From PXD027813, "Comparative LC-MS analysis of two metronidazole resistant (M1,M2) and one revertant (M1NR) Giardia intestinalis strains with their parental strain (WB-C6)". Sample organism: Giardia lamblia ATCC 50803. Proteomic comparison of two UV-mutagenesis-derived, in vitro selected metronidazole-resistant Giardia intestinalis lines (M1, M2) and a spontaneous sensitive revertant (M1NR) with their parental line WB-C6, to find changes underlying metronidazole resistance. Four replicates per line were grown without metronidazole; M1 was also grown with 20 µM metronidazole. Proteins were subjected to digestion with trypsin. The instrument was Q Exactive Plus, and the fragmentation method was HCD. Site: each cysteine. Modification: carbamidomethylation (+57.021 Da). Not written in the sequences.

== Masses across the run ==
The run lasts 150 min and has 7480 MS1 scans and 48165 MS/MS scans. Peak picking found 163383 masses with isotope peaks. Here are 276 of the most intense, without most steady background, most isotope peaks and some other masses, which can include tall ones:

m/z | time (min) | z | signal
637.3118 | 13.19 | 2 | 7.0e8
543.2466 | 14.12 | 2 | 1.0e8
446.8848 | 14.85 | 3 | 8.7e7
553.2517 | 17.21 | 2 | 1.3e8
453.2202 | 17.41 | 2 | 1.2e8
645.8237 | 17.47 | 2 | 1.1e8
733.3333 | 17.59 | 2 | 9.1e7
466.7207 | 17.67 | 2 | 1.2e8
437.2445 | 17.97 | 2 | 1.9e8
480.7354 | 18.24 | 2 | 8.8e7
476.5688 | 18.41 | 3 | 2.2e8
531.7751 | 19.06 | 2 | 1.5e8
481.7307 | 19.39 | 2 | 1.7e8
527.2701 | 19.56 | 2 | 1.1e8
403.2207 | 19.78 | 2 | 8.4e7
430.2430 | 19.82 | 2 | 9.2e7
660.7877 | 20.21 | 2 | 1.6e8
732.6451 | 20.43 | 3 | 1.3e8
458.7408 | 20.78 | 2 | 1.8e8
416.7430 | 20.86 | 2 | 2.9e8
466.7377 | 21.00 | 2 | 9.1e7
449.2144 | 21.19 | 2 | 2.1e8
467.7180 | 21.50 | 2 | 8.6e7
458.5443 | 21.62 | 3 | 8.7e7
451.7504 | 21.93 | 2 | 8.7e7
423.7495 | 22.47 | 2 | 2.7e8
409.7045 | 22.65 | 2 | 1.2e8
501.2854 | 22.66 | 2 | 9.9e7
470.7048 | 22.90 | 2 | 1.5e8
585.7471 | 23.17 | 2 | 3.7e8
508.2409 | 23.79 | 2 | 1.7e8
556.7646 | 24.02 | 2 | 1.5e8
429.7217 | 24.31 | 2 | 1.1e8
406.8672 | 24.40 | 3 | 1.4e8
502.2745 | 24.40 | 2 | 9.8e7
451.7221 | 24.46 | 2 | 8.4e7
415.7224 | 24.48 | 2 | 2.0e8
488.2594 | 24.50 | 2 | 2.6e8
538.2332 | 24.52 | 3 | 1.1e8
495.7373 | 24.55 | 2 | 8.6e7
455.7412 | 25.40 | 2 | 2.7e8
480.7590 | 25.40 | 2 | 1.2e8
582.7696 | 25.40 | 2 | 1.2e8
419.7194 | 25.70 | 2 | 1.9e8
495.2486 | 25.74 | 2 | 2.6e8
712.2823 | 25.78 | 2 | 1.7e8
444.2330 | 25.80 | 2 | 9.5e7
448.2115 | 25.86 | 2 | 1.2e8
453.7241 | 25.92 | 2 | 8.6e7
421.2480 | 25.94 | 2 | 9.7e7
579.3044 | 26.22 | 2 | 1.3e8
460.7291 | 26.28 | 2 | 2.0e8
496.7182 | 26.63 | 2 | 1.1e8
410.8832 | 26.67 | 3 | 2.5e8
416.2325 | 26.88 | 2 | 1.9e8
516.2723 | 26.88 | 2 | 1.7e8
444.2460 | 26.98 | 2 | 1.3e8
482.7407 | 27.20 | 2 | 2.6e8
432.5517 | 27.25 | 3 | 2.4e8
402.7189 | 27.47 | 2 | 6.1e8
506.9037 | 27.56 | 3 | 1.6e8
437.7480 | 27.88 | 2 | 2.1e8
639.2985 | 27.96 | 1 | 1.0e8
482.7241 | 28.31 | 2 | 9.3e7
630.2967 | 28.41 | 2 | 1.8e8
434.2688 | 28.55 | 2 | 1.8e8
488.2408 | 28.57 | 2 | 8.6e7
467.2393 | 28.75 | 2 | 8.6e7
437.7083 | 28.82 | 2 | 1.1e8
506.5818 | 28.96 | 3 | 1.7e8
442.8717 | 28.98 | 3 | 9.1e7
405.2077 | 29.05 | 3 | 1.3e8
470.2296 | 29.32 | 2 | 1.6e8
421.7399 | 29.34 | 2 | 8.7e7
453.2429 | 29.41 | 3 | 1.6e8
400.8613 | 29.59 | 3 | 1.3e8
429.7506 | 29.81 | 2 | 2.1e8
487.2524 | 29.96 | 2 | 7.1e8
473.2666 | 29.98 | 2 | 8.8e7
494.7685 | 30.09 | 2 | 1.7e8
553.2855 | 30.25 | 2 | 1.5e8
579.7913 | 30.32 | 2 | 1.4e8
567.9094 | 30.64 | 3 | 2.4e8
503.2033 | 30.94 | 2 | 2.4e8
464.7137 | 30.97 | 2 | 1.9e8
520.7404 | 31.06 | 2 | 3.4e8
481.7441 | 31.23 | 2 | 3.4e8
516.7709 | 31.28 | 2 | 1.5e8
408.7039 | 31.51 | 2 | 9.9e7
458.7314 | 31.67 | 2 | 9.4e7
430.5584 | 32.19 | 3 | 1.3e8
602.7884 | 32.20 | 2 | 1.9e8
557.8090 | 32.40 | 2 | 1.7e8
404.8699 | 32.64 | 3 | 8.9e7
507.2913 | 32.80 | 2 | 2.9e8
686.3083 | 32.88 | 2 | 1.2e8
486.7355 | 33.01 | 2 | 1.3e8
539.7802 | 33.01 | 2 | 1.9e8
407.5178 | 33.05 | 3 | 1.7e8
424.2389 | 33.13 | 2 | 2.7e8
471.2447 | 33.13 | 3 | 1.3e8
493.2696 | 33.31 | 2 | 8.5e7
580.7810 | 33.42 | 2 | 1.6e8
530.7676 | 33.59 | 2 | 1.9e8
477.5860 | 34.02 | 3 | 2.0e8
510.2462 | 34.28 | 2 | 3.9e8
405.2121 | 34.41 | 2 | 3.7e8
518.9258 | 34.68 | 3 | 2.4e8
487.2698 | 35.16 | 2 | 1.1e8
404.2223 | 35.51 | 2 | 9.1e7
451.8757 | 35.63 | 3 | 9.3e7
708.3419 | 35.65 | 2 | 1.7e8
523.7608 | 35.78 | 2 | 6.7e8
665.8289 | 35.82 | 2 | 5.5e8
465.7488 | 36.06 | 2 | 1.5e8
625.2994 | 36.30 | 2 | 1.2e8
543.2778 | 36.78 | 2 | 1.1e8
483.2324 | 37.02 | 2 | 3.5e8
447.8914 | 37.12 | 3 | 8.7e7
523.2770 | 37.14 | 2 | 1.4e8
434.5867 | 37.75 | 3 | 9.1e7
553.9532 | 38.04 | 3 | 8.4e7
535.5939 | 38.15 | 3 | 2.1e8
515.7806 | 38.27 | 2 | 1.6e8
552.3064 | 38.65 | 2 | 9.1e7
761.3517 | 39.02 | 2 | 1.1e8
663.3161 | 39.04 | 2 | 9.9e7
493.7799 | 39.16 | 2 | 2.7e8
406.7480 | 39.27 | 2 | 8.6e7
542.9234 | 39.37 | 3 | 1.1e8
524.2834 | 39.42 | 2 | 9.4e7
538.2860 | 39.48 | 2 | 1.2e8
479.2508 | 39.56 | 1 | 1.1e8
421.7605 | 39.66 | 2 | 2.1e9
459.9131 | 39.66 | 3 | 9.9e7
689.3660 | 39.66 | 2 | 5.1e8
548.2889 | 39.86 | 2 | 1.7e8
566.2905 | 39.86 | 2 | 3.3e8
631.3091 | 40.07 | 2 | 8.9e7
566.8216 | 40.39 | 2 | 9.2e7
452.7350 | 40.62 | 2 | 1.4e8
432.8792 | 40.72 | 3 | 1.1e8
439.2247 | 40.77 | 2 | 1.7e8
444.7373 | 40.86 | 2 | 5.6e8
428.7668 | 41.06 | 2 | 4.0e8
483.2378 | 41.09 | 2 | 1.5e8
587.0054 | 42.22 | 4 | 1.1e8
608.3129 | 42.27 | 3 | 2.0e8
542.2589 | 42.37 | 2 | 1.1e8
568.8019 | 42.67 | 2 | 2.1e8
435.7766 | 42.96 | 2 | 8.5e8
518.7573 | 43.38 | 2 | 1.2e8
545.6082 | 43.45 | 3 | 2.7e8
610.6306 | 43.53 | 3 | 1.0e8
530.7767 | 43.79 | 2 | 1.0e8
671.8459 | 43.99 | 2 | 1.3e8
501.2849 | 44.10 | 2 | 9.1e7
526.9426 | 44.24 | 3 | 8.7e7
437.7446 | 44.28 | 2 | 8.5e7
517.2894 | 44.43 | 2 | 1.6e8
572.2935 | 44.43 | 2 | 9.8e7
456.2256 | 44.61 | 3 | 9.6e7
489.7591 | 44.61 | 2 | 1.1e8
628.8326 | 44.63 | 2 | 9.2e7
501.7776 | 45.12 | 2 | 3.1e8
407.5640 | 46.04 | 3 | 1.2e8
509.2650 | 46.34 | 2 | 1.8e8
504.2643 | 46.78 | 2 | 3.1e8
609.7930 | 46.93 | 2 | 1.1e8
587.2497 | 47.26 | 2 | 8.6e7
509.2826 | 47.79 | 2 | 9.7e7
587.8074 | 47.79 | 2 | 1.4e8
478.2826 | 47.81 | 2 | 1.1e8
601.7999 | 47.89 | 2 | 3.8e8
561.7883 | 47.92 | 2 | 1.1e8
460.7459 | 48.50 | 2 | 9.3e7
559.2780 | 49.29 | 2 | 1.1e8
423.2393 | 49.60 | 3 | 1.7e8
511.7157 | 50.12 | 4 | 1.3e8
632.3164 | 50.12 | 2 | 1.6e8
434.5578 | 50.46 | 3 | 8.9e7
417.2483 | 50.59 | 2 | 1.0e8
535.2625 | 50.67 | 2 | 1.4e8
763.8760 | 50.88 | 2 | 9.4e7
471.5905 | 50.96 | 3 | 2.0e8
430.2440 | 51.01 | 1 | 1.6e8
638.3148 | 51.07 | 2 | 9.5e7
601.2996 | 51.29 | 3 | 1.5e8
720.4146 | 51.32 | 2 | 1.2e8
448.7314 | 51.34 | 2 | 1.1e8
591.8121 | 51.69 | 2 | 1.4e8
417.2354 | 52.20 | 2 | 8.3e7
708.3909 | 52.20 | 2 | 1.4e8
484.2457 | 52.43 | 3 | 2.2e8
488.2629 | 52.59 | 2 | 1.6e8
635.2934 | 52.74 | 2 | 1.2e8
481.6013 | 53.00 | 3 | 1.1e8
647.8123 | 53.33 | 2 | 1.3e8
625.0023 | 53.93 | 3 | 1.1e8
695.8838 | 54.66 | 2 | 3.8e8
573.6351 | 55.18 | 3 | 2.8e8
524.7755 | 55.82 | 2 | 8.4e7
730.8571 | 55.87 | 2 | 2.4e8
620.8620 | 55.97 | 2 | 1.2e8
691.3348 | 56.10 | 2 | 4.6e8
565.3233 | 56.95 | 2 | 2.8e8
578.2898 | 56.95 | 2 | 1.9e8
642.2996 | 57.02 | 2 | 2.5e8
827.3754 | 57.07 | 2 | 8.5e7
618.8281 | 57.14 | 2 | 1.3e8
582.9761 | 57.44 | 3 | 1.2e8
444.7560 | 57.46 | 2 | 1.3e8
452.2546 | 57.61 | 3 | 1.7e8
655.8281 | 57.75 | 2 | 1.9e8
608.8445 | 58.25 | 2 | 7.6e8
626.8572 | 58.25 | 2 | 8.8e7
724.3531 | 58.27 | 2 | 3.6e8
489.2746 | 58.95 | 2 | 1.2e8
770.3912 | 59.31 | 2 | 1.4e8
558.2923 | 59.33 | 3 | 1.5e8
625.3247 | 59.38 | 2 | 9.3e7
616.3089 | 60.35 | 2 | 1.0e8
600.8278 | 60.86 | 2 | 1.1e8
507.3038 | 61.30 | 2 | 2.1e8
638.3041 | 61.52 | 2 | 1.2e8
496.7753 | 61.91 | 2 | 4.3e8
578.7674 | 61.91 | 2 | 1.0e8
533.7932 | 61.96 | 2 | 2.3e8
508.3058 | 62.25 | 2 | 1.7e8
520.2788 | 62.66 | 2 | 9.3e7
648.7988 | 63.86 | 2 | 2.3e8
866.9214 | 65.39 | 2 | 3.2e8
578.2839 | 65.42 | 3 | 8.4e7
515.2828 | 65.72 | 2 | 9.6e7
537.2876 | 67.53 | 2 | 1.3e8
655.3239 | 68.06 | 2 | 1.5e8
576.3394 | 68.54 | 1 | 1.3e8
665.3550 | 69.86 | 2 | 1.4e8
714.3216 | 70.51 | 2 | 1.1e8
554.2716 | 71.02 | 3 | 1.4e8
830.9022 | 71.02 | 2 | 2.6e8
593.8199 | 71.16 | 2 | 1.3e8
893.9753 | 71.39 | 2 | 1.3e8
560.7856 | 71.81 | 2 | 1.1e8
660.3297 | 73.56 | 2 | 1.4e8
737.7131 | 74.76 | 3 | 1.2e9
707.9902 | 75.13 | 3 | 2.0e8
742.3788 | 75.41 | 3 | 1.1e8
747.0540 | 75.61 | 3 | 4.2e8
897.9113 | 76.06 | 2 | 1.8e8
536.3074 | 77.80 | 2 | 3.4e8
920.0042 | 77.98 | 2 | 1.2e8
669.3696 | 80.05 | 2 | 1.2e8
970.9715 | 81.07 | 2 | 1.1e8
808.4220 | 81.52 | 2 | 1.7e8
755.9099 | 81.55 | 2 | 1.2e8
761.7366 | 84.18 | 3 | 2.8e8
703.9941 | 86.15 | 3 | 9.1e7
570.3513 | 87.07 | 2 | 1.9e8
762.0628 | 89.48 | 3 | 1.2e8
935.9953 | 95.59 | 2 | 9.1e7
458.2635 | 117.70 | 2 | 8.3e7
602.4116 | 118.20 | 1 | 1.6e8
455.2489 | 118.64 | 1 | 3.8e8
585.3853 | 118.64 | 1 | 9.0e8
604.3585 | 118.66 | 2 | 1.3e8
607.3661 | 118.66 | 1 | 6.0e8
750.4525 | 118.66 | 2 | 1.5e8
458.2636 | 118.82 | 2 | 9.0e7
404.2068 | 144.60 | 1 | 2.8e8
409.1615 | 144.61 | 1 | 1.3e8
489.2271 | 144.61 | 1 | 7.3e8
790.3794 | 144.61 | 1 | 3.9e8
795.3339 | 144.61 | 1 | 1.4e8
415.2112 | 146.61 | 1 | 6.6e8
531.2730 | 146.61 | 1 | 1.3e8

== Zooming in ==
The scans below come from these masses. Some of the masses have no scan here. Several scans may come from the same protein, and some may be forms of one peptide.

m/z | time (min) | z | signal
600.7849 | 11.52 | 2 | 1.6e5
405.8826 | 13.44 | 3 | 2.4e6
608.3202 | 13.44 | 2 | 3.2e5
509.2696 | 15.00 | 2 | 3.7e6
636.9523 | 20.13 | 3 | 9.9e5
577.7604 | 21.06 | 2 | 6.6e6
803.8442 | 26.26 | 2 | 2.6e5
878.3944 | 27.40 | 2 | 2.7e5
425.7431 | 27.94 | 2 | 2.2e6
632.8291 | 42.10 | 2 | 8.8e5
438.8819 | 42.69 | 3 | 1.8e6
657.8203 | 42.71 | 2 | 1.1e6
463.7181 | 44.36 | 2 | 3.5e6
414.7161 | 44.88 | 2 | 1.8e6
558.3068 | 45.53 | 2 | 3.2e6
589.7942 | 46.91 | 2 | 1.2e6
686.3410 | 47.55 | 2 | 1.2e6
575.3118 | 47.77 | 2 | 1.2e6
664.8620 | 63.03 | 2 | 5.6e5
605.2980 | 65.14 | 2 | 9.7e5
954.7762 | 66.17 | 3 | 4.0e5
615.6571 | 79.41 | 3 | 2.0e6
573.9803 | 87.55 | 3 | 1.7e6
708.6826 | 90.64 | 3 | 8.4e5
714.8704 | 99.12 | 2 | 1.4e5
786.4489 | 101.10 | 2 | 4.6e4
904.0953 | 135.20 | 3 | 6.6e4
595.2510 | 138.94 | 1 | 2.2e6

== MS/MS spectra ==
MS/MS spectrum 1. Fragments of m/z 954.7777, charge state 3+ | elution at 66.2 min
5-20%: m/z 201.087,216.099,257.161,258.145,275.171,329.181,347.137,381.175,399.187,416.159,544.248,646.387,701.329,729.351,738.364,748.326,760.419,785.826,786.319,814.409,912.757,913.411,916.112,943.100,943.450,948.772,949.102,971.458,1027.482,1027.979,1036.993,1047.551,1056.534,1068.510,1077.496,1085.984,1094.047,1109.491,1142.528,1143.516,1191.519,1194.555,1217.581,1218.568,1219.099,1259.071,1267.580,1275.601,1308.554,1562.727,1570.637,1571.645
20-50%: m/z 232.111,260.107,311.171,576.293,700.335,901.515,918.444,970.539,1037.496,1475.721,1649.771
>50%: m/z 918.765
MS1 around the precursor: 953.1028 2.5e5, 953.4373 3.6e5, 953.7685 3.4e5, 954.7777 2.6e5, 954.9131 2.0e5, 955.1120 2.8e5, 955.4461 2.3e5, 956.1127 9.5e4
Peak identities: y6 at 646.39 | y9 at 901.52 | y10 at 1068.51 | y18++ at 971.46 | y20++ at 1085.98 | y21++ at 1142.53 | y23++ at 1267.58 | b2 at 216.10 | b3 at 329.18 | y10-H3PO4 at 970.54 | y20-H3PO4++ at 1036.99 | y23-H3PO4++ at 1218.57 | y23-NH3++ at 1259.07 | b3-H2O at 311.17 | b4-NH3 at 399.19 | prec-H2O+++ at 948.77 | prec-NH3+++ at 949.10 | y20-H3PO4++ M+1 at 1037.50
Putative IDs: {"QSISYINDNEANTESKS(+79.97)PSAGTSILR": "fairly confident"}

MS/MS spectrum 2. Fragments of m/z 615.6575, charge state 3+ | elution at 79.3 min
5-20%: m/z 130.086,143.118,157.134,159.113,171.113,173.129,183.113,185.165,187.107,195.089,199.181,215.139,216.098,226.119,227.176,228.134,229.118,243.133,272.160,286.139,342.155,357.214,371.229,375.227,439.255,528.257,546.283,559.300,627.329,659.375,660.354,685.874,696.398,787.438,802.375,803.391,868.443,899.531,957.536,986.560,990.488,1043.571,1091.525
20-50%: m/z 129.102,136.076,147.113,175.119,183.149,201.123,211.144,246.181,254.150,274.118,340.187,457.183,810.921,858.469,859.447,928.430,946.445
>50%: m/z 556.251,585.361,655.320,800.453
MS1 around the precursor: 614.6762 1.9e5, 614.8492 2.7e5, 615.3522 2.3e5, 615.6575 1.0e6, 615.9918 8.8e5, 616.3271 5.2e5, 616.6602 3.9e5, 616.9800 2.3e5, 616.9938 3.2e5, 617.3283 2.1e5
Peak identities: y1 at 147.11 | y2 at 246.18 | y3 at 375.23 | y5 at 585.36 | y6++ at 357.21 | y7 at 800.45 | y8 at 899.53 | y9 at 986.56 | y10 at 1043.57 | b2 at 195.09 | b3 at 342.16 | b4 at 457.18 | b5 at 556.25 | b6 at 655.32 | b7 at 802.38 | b9 at 946.45 | y1-H2O at 129.10 | y1-NH3 at 130.09 | y6-NH3 at 696.40 | b9-H2O at 928.43 | a5 at 528.26 | a6 at 627.33 | int. SV-CO at 159.11 | int. PL-CO at 183.15 | int. SV at 187.11 | int. EV-CO at 201.12 | int. PL at 211.14 | int. LE-CO at 215.14 | int. SQ at 216.10 | int. QP at 226.12 | int. EV at 229.12 | int. LE at 243.13 | int. PLE at 340.19 | int. PLEV at 439.26
Putative IDs: {"GHFDVVFGSVSQPLEVK": "confident"}

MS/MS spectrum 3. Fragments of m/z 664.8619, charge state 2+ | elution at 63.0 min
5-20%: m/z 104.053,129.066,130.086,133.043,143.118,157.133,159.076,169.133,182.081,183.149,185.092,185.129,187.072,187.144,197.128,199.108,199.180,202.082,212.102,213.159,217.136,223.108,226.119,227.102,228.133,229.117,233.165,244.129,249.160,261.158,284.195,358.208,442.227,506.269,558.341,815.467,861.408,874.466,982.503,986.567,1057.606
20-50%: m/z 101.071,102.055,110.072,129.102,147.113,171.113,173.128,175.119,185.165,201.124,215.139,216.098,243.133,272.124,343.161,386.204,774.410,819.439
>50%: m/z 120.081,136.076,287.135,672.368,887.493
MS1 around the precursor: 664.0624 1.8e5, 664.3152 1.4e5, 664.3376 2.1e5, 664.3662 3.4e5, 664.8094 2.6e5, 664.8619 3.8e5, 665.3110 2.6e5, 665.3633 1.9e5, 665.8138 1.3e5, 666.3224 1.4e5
Peak identities: y1 at 175.12 | y5 at 558.34 | y7 at 774.41 | y8 at 887.49 | y9 at 986.57 | y10 at 1057.61 | b3 at 272.12 | b4 at 343.16 | b5 at 442.23 | a3 at 244.13
Putative IDs: {"GDVAVLTDNGVIR": "confident"}

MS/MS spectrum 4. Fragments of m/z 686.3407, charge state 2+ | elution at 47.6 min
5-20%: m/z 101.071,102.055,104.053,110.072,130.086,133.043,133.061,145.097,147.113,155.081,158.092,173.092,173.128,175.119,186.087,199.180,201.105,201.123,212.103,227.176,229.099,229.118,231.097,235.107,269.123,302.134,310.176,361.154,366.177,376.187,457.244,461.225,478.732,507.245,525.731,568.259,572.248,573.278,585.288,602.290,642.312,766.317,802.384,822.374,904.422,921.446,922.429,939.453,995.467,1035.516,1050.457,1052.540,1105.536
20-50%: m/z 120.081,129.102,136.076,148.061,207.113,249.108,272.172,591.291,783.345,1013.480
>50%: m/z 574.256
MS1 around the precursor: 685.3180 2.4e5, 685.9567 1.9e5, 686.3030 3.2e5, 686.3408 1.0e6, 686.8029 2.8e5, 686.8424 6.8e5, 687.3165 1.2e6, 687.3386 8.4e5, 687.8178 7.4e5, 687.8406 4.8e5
Peak identities: y1 at 148.06 | y2 at 249.11 | b9 at 939.45 | b10 at 1052.54 | y2-H2O at 231.10 | y3-H2O at 302.13 | b9-H2O at 921.45 | b9-NH3 at 922.43 | b9-H2O++ at 461.23 | b10-NH3 at 1035.52 | a1 at 101.07 | immonium E at 102.06 | immonium H at 110.07
Putative IDs: {"QSELSHGSLIATE": "fairly confident"}

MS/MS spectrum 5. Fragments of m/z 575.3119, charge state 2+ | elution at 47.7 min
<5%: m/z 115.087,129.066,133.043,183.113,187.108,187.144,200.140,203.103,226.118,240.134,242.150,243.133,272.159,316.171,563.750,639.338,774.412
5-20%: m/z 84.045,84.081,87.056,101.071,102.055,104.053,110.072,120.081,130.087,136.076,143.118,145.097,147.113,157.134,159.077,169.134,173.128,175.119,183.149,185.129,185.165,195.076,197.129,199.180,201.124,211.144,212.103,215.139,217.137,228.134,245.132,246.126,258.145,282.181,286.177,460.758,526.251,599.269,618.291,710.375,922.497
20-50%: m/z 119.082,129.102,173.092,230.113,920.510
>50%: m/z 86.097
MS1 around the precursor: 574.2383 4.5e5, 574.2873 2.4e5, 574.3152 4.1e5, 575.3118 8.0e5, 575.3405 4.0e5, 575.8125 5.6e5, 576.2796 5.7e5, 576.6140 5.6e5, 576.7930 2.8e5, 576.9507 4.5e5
Peak identities: y1 at 147.11 | y4 at 526.25 | y5 at 639.34 | y6 at 710.38 | y8 at 920.51 | y8++ at 460.76 | b2 at 230.11 | y1-H2O at 129.10 | y1-NH3 at 130.09 | b2-H2O at 212.10 | int. PIA at 282.18 | immonium Q-NH3 at 84.05 | immonium K-NH3 at 84.08 | immonium L/I at 86.10 | immonium Q at 101.07 | immonium Y at 136.08
Putative IDs: {"TQPIALYTDK": "confident"}

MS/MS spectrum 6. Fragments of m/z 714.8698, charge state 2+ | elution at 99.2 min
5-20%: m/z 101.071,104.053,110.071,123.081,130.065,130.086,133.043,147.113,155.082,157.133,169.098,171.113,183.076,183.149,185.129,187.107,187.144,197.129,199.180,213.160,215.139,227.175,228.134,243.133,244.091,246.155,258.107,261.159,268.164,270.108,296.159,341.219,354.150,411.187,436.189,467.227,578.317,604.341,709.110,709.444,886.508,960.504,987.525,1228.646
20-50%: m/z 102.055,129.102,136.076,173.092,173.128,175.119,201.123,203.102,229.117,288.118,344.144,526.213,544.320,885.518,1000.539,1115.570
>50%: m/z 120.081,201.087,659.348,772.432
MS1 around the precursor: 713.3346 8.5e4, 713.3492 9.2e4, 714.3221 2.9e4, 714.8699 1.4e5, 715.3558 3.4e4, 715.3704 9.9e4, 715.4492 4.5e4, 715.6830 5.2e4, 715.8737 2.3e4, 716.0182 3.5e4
Peak identities: y1 at 175.12 | y2 at 246.16 | y5 at 544.32 | y6 at 659.35 | y7 at 772.43 | y8 at 885.52 | y9 at 1000.54 | y10 at 1115.57 | y11 at 1228.65 | b2 at 201.09 | b2-H2O at 183.08 | b3-H2O at 296.16 | b4-H2O at 411.19 | b5-H2O at 526.21 | a1 at 102.06 | a2 at 173.09 | int. LDD at 344.14
Putative IDs: {"EALDDLIDNALAR": "confident"}

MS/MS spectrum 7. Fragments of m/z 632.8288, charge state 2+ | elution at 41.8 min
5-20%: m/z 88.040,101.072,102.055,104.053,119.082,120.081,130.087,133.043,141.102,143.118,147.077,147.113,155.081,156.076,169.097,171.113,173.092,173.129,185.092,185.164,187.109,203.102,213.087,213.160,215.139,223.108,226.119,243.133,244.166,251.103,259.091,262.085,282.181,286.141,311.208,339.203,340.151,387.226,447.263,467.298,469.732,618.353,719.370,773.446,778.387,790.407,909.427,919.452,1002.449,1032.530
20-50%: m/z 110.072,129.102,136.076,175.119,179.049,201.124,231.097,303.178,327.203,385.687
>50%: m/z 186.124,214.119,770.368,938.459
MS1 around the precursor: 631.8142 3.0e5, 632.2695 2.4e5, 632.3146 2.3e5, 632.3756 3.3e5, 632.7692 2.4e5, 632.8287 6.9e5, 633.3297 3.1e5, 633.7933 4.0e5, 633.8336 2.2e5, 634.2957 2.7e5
Peak identities: y1 at 175.12 | y9 at 919.45 | y10 at 1032.53 | b2 at 231.10 | b2-H2O at 213.09 | a2 at 203.10 | immonium D at 88.04 | immonium Q at 101.07 | immonium E at 102.06
Putative IDs: {"TELATQDSGKGR with an M+2 precursor": "doubtful", "TAQSDAIINFGK": "doubtful"}
More than one peptide fits the precursor and some of the fragments.

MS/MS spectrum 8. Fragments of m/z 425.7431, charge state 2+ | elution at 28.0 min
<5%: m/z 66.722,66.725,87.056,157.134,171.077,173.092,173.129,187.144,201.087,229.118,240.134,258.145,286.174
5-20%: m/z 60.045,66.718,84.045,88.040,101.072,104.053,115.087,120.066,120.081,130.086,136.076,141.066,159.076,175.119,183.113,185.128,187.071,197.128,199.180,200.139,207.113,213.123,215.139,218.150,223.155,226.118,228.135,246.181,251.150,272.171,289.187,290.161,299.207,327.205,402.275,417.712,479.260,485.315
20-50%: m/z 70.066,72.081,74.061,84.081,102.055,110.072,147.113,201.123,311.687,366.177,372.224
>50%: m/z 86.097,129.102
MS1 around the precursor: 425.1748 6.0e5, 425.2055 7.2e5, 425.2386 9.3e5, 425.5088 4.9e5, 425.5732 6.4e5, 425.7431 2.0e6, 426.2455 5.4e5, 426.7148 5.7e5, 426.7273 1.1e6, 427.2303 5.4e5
Peak identities: y1 at 147.11 | y3 at 372.22 | y5++ at 311.69 | b2 at 229.12 | b3 at 366.18 | b4 at 479.26 | b4++ at 240.13 | y1-H2O at 129.10 | y1-NH3 at 130.09 | y2-NH3 at 258.15 | a1 at 88.04 | a2 at 201.12 | int. LH-CO at 223.16 | int. PQ at 226.12 | int. LH at 251.15 | immonium P at 70.07 | immonium Q-NH3 at 84.05 | immonium K-NH3 at 84.08 | immonium L/I at 86.10 | immonium Q at 101.07 | immonium H at 110.07
Putative IDs: {"DLHIPQK": "leaning"}

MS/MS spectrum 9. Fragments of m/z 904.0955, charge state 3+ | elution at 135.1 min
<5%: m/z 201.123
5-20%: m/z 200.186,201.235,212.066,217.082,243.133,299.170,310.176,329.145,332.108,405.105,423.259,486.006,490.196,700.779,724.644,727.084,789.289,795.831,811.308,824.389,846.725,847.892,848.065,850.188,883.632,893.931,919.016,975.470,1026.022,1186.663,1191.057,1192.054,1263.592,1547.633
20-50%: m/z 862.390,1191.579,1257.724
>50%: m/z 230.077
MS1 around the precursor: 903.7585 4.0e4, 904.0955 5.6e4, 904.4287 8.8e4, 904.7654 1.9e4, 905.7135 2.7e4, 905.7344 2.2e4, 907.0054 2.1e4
Peak identities: y2 at 310.18 | y3 at 423.26 | y11 at 1257.72 | y20++ at 1191.06 | b2 at 230.08 | b3 at 329.15 | b2-H2O at 212.07 | int. SE at 217.08 | int. EL at 243.13 | int. SED at 332.11 | int. CDE at 405.11
Putative IDs: {"DNVSEDFCDELQATIEHALVLYK with an M+1 precursor": "fairly confident"}

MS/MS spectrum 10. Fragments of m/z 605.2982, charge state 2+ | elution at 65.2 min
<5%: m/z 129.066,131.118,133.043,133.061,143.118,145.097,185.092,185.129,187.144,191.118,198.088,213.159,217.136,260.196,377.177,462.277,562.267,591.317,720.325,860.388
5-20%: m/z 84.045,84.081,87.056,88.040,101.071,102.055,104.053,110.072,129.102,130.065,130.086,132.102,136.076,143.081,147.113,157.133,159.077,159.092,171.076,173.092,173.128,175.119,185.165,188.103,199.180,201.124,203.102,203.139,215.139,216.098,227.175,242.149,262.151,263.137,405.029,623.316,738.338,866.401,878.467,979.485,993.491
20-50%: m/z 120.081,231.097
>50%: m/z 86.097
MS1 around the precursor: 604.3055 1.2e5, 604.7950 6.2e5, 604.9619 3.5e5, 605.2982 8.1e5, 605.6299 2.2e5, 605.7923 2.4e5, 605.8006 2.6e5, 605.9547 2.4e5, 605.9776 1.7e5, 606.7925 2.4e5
Peak identities: y1 at 147.11 | y2 at 260.20 | y4 at 462.28 | y5 at 591.32 | y8 at 878.47 | y9 at 993.49 | b2 at 216.10 | y1-H2O at 129.10 | y1-NH3 at 130.09 | b2-H2O at 198.09 | a1 at 87.06 | a2 at 188.10 | immonium E-H2O at 84.05 | immonium K-NH3 at 84.08 | immonium L/I at 86.10 | immonium D at 88.04 | immonium E at 102.06 | immonium M at 104.05
Putative IDs: {"NTDSSLEAMLK with an M+1 precursor": "leaning"}

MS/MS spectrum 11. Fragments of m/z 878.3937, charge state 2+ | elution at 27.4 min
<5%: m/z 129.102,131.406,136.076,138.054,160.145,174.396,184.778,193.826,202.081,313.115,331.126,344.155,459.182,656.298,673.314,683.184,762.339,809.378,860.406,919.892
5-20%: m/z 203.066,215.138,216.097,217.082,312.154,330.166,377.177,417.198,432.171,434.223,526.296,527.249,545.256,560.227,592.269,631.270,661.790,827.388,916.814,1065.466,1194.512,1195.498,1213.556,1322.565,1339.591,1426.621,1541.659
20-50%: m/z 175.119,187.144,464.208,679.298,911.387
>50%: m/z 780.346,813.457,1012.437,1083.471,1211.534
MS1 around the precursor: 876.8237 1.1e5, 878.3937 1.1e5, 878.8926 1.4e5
Peak identities: y1 at 175.12 | y3 at 377.18 | y4 at 464.21 | y5 at 592.27 | y6 at 679.30 | y7 at 780.35 | y8 at 911.39 | y9 at 1012.44 | y10 at 1083.47 | y11 at 1211.53 | y12 at 1339.59 | y13 at 1426.62 | y14 at 1541.66 | b2 at 215.14 | b3 at 330.17 | b4 at 417.20 | b5 at 545.26 | b6 at 673.31 | y7-H2O at 762.34 | y10-H2O at 1065.47 | y11-NH3 at 1194.51 | y12-NH3 at 1322.57 | y12-NH3++ at 661.79 | b3-H2O at 312.15 | b5-H2O at 527.25 | b8-H2O at 827.39 | a2 at 187.14 | int. DS at 203.07 | int. SQ at 216.10 | int. TD at 217.08 | int. DSQ-H2O at 313.12 | int. DSQ at 331.13 | int. SQQ at 344.16 | int. TDSQ at 432.17 | int. DSQQ at 459.18
Putative IDs: {"ITDSQQATMTSQSSDR": "confident"}

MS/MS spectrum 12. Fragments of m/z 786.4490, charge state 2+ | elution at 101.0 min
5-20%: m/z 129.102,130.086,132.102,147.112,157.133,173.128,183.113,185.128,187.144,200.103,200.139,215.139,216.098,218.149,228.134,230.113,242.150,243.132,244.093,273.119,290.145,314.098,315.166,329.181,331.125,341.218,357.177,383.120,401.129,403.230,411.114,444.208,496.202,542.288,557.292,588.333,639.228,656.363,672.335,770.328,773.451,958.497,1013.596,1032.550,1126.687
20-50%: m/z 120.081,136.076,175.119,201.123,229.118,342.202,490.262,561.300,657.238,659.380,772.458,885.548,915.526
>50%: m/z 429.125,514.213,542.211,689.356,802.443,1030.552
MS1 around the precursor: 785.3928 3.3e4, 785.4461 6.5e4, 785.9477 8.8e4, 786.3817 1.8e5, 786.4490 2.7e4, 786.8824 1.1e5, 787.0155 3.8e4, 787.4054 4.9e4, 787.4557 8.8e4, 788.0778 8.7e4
Peak identities: y1 at 147.11 | y2 at 218.15 | y5 at 588.33 | y7 at 772.46 | y8 at 885.55 | y9 at 1013.60 | y10 at 1126.69 | b2 at 201.12 | b3 at 315.17 | b4 at 444.21 | b5 at 557.29 | y1-H2O at 129.10 | y1-NH3 at 130.09 | y2-H2O at 200.14 | b2-H2O at 183.11 | a2 at 173.13
Putative IDs: {"LSNELQLIAQELAK with an M+2 precursor": "confident"}

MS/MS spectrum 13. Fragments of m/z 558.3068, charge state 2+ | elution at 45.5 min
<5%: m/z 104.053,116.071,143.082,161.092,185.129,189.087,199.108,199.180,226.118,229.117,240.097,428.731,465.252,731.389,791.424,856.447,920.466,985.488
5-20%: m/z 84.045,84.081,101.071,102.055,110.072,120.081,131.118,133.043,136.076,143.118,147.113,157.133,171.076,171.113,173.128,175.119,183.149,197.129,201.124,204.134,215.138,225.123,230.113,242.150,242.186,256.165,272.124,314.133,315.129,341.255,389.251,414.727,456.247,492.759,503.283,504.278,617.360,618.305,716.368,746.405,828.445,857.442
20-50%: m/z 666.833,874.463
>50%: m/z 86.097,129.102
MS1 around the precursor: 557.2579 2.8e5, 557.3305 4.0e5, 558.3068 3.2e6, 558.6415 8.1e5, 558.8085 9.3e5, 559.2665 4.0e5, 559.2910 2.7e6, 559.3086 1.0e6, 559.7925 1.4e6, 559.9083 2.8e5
Peak identities: y1 at 175.12 | y3 at 389.25 | y4 at 504.28 | y5 at 617.36 | y6 at 746.41 | y7 at 874.46 | b2 at 242.15 | y7-H2O at 856.45 | y7-NH3 at 857.44 | y7-H2O++ at 428.73 | y8-NH3 at 985.49 | y8-H2O++ at 492.76 | b2-NH3 at 225.12 | immonium E-H2O at 84.05 | immonium L/I at 86.10 | immonium Q at 101.07 | immonium E at 102.06
Putative IDs: {"LQQELDTLR": "confident"}

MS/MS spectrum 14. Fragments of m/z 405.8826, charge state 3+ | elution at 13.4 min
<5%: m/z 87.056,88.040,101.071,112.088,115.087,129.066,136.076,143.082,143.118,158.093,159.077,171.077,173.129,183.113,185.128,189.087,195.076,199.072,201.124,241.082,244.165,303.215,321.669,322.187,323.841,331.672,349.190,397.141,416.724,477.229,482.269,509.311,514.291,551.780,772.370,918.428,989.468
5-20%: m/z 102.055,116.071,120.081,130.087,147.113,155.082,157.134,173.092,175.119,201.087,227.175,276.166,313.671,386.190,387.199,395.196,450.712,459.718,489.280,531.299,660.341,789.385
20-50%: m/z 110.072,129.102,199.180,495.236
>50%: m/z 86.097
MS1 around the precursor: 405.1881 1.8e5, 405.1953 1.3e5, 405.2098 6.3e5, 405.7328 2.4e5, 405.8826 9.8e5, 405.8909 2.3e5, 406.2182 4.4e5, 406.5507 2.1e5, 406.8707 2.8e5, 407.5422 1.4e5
Peak identities: y1 at 175.12 | y2 at 303.22 | y4 at 531.30 | y5 at 660.34 | y6 at 789.39 | y6++ at 395.20 | y7 at 918.43 | y7++ at 459.72 | y8 at 989.47 | y8++ at 495.24 | y9++ at 551.78 | b2 at 227.18 | y1-NH3 at 158.09 | y5-H2O++ at 321.67 | y6-H2O++ at 386.19 | y7-H2O++ at 450.71 | a2 at 199.18 | int. IA-CO at 157.13 | int. AE-CO at 173.09 | int. IA at 185.13 | int. AE at 201.09 | immonium L/I at 86.10 | immonium N at 87.06 | immonium E at 102.06 | immonium R-NH3 at 112.09
Putative IDs: {"LIAEEENNKR": "confident"}

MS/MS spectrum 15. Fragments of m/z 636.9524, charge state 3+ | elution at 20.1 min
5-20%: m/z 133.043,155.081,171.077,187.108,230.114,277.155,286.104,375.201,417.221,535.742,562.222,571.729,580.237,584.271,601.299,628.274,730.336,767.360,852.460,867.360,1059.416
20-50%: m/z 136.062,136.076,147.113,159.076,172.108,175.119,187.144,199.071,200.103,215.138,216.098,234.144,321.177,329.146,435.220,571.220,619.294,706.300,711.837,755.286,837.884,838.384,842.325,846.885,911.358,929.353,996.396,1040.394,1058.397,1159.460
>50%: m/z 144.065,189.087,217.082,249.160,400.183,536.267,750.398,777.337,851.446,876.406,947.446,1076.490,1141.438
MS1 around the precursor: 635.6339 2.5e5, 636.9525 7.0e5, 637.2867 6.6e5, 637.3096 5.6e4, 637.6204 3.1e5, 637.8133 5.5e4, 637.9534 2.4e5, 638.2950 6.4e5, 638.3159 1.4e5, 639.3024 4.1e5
Peak identities: y1 at 147.11 | y2 at 234.14 | y3 at 321.18 | y4 at 435.22 | y5 at 536.27 | y7 at 750.40 | y8 at 851.45 | y16++ at 846.89 | b2 at 217.08 | b7 at 755.29 | b8 at 842.33 | b9 at 929.35 | b10 at 1058.40 | b11 at 1159.46 | y8-H2O++ at 417.22 | y14-H2O++ at 730.34 | y16-H2O++ at 837.88 | y16-NH3++ at 838.38 | b2-H2O at 199.07 | b3-H2O at 286.10 | b9-H2O at 911.36 | b10-H2O at 1040.39 | b11-H2O at 1141.44 | b11-H2O++ at 571.22 | a2 at 189.09 | int. QA-CO at 172.11 | int. TL-CO at 187.14 | int. QA at 200.10 | int. TL at 215.14 | int. SQ at 216.10
Putative IDs: {"DTSQAHDSSETLTTNSSK": "confident"}

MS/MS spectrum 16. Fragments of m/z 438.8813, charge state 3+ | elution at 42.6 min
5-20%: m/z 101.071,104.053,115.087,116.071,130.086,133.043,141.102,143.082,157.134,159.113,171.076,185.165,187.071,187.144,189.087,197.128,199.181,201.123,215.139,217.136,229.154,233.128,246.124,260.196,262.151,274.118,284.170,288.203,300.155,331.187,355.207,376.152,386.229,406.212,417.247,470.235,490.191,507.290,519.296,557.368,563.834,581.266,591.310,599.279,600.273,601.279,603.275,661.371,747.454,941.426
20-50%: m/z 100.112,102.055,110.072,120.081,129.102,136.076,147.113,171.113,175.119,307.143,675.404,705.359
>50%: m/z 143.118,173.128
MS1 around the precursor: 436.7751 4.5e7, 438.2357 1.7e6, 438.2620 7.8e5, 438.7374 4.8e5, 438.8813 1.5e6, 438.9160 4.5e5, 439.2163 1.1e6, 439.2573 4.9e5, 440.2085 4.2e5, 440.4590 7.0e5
Peak identities: y1 at 147.11 | y2 at 284.17 | y3 at 355.21 | y4 at 470.24 | y5 at 599.28 | y8 at 941.43 | y10++ at 601.28 | b5 at 603.28 | y1-H2O at 129.10 | y1-NH3 at 130.09 | y5-H2O at 581.27 | immonium E at 102.06 | immonium H at 110.07 | immonium Y at 136.08
Putative IDs: {"LPYDNLEDAHK": "confident"}

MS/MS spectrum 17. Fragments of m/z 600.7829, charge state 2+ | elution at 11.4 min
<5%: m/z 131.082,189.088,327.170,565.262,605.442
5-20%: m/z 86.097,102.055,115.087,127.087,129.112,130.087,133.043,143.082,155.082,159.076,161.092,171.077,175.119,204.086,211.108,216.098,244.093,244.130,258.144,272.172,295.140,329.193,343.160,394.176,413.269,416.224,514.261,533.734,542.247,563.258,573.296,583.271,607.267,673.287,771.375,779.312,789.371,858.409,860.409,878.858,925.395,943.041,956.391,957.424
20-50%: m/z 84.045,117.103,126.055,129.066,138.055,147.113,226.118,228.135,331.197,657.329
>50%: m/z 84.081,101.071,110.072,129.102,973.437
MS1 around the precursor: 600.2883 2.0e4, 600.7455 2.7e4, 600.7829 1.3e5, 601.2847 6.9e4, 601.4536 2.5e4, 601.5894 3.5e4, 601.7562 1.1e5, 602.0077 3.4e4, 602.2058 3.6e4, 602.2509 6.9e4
Peak identities: y1 at 175.12 | y2 at 272.17 | y3 at 329.19 | y4 at 416.22 | y7 at 657.33 | y8 at 771.38 | y9 at 858.41 | y10 at 973.44 | b2 at 228.14 | b3 at 343.16 | y10-NH3 at 956.39 | y11-H2O++ at 542.25 | b2-NH3 at 211.11 | immonium Q-NH3 at 84.05 | immonium Q at 101.07
Putative IDs: {"VQDSNGPSSGPR": "confident"}

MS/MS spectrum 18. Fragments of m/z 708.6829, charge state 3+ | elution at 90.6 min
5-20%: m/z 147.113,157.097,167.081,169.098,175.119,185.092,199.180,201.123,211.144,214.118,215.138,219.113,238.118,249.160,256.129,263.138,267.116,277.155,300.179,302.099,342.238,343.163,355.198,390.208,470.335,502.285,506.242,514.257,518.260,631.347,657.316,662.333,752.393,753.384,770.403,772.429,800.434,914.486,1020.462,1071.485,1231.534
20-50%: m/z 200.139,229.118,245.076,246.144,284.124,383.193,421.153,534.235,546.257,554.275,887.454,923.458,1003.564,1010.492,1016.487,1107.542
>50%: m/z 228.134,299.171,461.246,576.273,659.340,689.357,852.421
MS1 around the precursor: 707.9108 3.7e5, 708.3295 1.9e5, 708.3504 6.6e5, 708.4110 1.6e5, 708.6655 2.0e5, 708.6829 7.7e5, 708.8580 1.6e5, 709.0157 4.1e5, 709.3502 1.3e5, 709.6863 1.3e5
Peak identities: y1 at 175.12 | y3 at 390.21 | y4 at 461.25 | y5 at 576.27 | y6 at 689.36 | y7 at 852.42 | y8 at 923.46 | y9 at 1010.49 | y10 at 1107.54 | y10++ at 554.28 | b2 at 169.10 | b3 at 284.12 | b4 at 383.19 | b5 at 546.26 | b6 at 659.34 | b7 at 772.43 | b8 at 887.45 | b9 at 1016.49 | a3 at 256.13 | a4 at 355.20 | a5 at 518.26 | a6 at 631.35 | int. PS-CO at 157.10 | int. PS-H2O at 167.08 | int. PS at 185.09 | int. ID-CO at 201.12 | int. ID at 229.12 | int. DE at 245.08 | int. YL-CO at 249.16 | int. VY at 263.14 | int. YL at 277.16
Putative IDs: {"PADVYLIDEPSAYLDASQR with an M+1 precursor": "fairly confident"}

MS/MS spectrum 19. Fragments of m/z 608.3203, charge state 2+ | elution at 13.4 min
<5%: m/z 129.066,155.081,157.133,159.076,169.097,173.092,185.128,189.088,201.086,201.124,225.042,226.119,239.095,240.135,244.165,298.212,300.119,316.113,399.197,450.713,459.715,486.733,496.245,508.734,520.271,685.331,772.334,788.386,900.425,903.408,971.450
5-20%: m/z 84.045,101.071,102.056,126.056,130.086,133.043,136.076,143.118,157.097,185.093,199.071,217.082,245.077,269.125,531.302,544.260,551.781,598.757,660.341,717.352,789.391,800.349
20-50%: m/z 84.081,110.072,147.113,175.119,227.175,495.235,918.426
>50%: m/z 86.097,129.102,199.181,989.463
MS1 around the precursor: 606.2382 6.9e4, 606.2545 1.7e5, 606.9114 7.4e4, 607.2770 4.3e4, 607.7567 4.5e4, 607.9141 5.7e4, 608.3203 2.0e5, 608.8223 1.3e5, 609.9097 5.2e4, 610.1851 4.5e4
The same neutral mass as scan 14, in a different charge state and at about the same time. The peaks in common include that scan's y4, y5, y6, y7, y7++, y8, y8++ and y9++.
Peak identities: y1 at 175.12 | y4 at 531.30 | y5 at 660.34 | y6 at 789.39 | y7 at 918.43 | y7++ at 459.72 | y8 at 989.46 | y8++ at 495.24 | y9++ at 551.78 | b2 at 227.18 | b3 at 298.21 | b6 at 685.33 | y7-H2O at 900.43 | y7-H2O++ at 450.71 | y8-H2O at 971.45 | a2 at 199.18 | int. IA-CO at 157.13 | int. AE-CO at 173.09 | int. IA at 185.13 | int. AE at 201.09 | immonium E-H2O at 84.05 | immonium K-NH3 at 84.08 | immonium L/I at 86.10 | immonium E at 102.06
Putative IDs: {"LIAEEENNKR": "confident"}

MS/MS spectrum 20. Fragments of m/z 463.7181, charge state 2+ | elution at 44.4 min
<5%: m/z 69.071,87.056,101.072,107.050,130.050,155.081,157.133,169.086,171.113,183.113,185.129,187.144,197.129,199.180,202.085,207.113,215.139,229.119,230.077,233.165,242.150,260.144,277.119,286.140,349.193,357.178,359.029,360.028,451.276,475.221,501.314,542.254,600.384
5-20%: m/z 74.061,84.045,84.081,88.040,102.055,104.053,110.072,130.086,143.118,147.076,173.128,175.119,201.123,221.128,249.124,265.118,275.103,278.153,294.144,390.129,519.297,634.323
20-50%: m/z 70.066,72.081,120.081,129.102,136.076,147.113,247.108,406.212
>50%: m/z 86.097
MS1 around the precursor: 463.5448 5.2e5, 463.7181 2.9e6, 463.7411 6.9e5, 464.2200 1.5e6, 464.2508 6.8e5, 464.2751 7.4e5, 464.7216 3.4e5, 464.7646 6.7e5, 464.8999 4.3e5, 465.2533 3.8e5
Peak identities: y1 at 147.11 | y2 at 278.15 | y3 at 349.19 | y4 at 406.21 | y5 at 519.30 | y6 at 634.32 | y1-H2O at 129.10 | y1-NH3 at 130.09 | y2-H2O at 260.14 | b2-H2O at 275.10 | b3-H2O at 390.13 | a1 at 102.06 | a2 at 265.12 | int. IG-CO at 143.12 | int. IG at 171.11 | int. DI-CO at 201.12 | int. DI at 229.12 | int. IGA at 242.15 | int. DIG at 286.14 | int. DIGA at 357.18 | immonium E-H2O at 84.05 | immonium K-NH3 at 84.08 | immonium L/I at 86.10 | immonium D at 88.04 | immonium M at 104.05 | immonium Y at 136.08
Putative IDs: {"EYDIGAMK": "confident"}

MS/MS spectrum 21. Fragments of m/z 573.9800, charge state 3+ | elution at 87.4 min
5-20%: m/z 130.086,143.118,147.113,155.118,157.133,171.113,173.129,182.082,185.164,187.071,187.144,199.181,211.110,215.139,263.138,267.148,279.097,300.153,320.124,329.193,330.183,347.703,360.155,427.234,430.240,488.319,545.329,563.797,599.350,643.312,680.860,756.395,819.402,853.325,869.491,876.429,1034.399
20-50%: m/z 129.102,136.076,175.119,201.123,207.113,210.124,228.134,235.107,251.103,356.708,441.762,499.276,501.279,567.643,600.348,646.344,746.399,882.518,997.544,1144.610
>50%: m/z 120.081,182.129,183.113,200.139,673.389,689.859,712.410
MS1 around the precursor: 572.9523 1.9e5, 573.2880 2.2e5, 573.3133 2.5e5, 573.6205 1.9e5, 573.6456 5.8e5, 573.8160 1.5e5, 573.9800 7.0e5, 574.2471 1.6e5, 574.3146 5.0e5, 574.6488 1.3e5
Peak identities: y1 at 175.12 | y4 at 488.32 | y6 at 712.41 | y6++ at 356.71 | y8 at 882.52 | y8++ at 441.76 | y9 at 997.54 | y9++ at 499.28 | y10 at 1144.61 | y11++ at 646.34 | y12++ at 689.86 | y13++ at 746.40 | b2 at 228.13 | y6-H2O++ at 347.70 | y12-H2O++ at 680.86 | b2-H2O at 210.12 | b2-NH3 at 211.11 | b7-H2O at 819.40 | b8-H2O at 876.43 | a2 at 200.14 | prec-H2O+++ at 567.64 | int. GL-CO at 143.12 | int. GL at 171.11 | int. IS-CO at 173.13 | int. IS-H2O at 183.11 | int. TL-CO at 187.14 | int. IS at 201.12 | int. SF-CO at 207.11 | int. TL at 215.14 | int. SF at 235.11 | int. FDG at 320.12 | immonium F at 120.08
Putative IDs: {"QVISFFDGLHSTLVR with an M+1 precursor": "confident"}

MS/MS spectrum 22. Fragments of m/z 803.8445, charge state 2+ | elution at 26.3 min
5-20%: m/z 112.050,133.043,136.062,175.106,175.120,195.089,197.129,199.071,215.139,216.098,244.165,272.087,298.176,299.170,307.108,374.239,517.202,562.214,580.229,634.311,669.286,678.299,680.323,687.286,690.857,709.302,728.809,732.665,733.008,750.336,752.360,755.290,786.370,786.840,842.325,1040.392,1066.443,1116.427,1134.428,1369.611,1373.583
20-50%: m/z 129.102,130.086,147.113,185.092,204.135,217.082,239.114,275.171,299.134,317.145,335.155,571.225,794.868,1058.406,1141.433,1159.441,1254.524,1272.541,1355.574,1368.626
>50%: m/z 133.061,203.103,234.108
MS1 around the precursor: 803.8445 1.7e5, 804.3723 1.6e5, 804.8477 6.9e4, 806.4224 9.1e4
Relative to scan 15, the neutral mass is about 302.16 Da lighter. The peaks in common include scan 15's b2, b7, b8, b10 and b11. Moved by the same mass: that scan's y4 to 133.06 (y1 here), y5 to 234.11 (y2 here).
Peak identities: y1 at 133.06 | y2 at 234.11 | y3 at 335.16 | b2 at 217.08 | b7 at 755.29 | b8 at 842.33 | b10 at 1058.41 | b11 at 1159.44 | b11++ at 580.23 | b12 at 1272.54 | b13 at 1373.58 | b13++ at 687.29 | y2-H2O at 216.10 | y3-H2O at 317.15 | b2-H2O at 199.07 | b10-H2O at 1040.39 | b11-H2O at 1141.43 | b11-H2O++ at 571.23 | b12-H2O at 1254.52 | b13-H2O at 1355.57 | b13-H2O++ at 678.30 | b14-H2O++ at 728.81 | int. TT-CO at 175.11 | int. TT-H2O at 185.09 | int. TL-H2O at 197.13 | int. TT at 203.10 | int. TL at 215.14
Putative IDs: {"DTSQAHDSSETLTTN": "confident"}

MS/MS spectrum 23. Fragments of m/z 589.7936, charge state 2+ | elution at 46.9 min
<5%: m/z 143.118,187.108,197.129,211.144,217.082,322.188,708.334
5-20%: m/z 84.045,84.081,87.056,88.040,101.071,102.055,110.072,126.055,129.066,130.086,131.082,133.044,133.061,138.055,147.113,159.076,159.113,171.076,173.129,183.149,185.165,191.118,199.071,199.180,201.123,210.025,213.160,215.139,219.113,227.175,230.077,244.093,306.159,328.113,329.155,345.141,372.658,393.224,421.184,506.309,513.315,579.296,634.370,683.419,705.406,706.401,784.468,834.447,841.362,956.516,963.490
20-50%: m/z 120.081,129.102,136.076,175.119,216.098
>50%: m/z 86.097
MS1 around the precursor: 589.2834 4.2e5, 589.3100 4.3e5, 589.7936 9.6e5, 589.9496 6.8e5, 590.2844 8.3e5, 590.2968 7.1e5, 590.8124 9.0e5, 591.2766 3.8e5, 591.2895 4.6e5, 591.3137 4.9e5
Peak identities: y1 at 175.12 | y2 at 322.19 | y3 at 393.22 | y4 at 506.31 | y5 at 634.37 | y6 at 705.41 | y7 at 834.45 | y8 at 963.49 | b2 at 216.10 | b3 at 345.14 | b2-NH3 at 199.07 | b3-NH3 at 328.11 | immonium E-H2O at 84.05 | immonium L/I at 86.10 | immonium N at 87.06 | immonium Q at 101.07 | immonium E at 102.06 | immonium F at 120.08
Putative IDs: {"TNEEAQLAFR": "confident"}

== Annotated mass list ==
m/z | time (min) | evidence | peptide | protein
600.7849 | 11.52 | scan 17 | VQDSNGPSSGPR | GL50803_0017251
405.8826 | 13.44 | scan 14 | LIAEEENNKR | Coiled-coil protein (A8BXG3)
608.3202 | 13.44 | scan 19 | LIAEEENNKR | Coiled-coil protein (A8BXG3)
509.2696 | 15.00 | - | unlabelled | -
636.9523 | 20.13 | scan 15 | DTSQAHDSSETLTTNSSK | GL50803_0017251
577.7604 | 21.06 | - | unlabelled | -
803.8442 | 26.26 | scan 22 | DTSQAHDSSETLTTN | GL50803_0017251
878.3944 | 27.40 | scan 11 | ITDSQQATMTSQSSDR | Coiled-coil protein (A8BXG3)
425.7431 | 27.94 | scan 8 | DLHIPQK (uncertain) | Cathepsin L (A8BWI1), if the peptide is right
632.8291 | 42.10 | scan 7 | TELATQDSGKGR with an M+2 precursor (only a guess) | Protein tyrosine phosphatase (A8B908), if the peptide is right
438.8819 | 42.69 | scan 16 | LPYDNLEDAHK | Protein tyrosine phosphatase (A8B908)
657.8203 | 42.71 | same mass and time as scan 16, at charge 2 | LPYDNLEDAHK | Protein tyrosine phosphatase (A8B908)
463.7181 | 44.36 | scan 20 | EYDIGAMK | Cathepsin L (A8BWI1)
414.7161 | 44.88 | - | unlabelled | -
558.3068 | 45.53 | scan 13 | LQQELDTLR | Coiled-coil protein (A8BXG3)
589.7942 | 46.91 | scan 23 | TNEEAQLAFR | Coiled-coil protein (A8BXG3)
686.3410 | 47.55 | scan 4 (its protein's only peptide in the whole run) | QSELSHGSLIATE | PyridoxaL 5'-phosphate dependent protein (A0A644F6G0) (rests on one peptide)
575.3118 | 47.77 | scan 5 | TQPIALYTDK | Protein tyrosine phosphatase (A8B908)
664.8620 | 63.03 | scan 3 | GDVAVLTDNGVIR | GL50803_0017251
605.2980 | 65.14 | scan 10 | NTDSSLEAMLK with an M+1 precursor (uncertain) | -
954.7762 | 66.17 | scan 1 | QSISYINDNEANTESKS(+79.97)PSAGTSILR | Protein tyrosine phosphatase (A8B908)
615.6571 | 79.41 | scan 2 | GHFDVVFGSVSQPLEVK | Cathepsin L (A8BWI1)
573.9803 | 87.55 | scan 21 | QVISFFDGLHSTLVR with an M+1 precursor | Cathepsin L (A8BWI1)
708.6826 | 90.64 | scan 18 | PADVYLIDEPSAYLDASQR with an M+1 precursor | RNase L inhibitor (E2RTS3)
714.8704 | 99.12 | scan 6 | EALDDLIDNALAR | Protein phosphatase 2C-like protein (A8BBQ9)
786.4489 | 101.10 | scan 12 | LSNELQLIAQELAK with an M+2 precursor | Coiled-coil protein (A8BXG3)
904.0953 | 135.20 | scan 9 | DNVSEDFCDELQATIEHALVLYK with an M+1 precursor | GL50803_0017251
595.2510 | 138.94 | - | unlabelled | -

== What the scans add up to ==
- Scans 1, 5 and 16: 3 peptides of Protein tyrosine phosphatase (GL50803_0025035, A8B908). These scans cover residues 51-61, 105-114 and 152-177 of its 608 residues. Scan 7 may belong here too.
- Scans 2, 20 and 21: 3 peptides of Cathepsin L (GL50803_0016380, A8BWI1). These scans cover residues 33-49, 57-71 and 442-449 of its 543 residues. Scan 8 may belong here too.
- Scans 3, 9, 15, 17 and 22: 5 peptides of Intraflagellar transport protein 140 (GL50803_0017251, A8BAF1). These scans cover residues 215-227, 397-408, 1482-1504 and 1824-1841 of its 1929 residues.
- Scans 11, 12, 13, 14, 19 and 23: 5 peptides of Coiled-coil protein (GL50803_0016332, A8BXG3). These scans cover residues 456-464, 766-779, 1012-1027, 1293-1302 and 1390-1399 of its 1737 residues.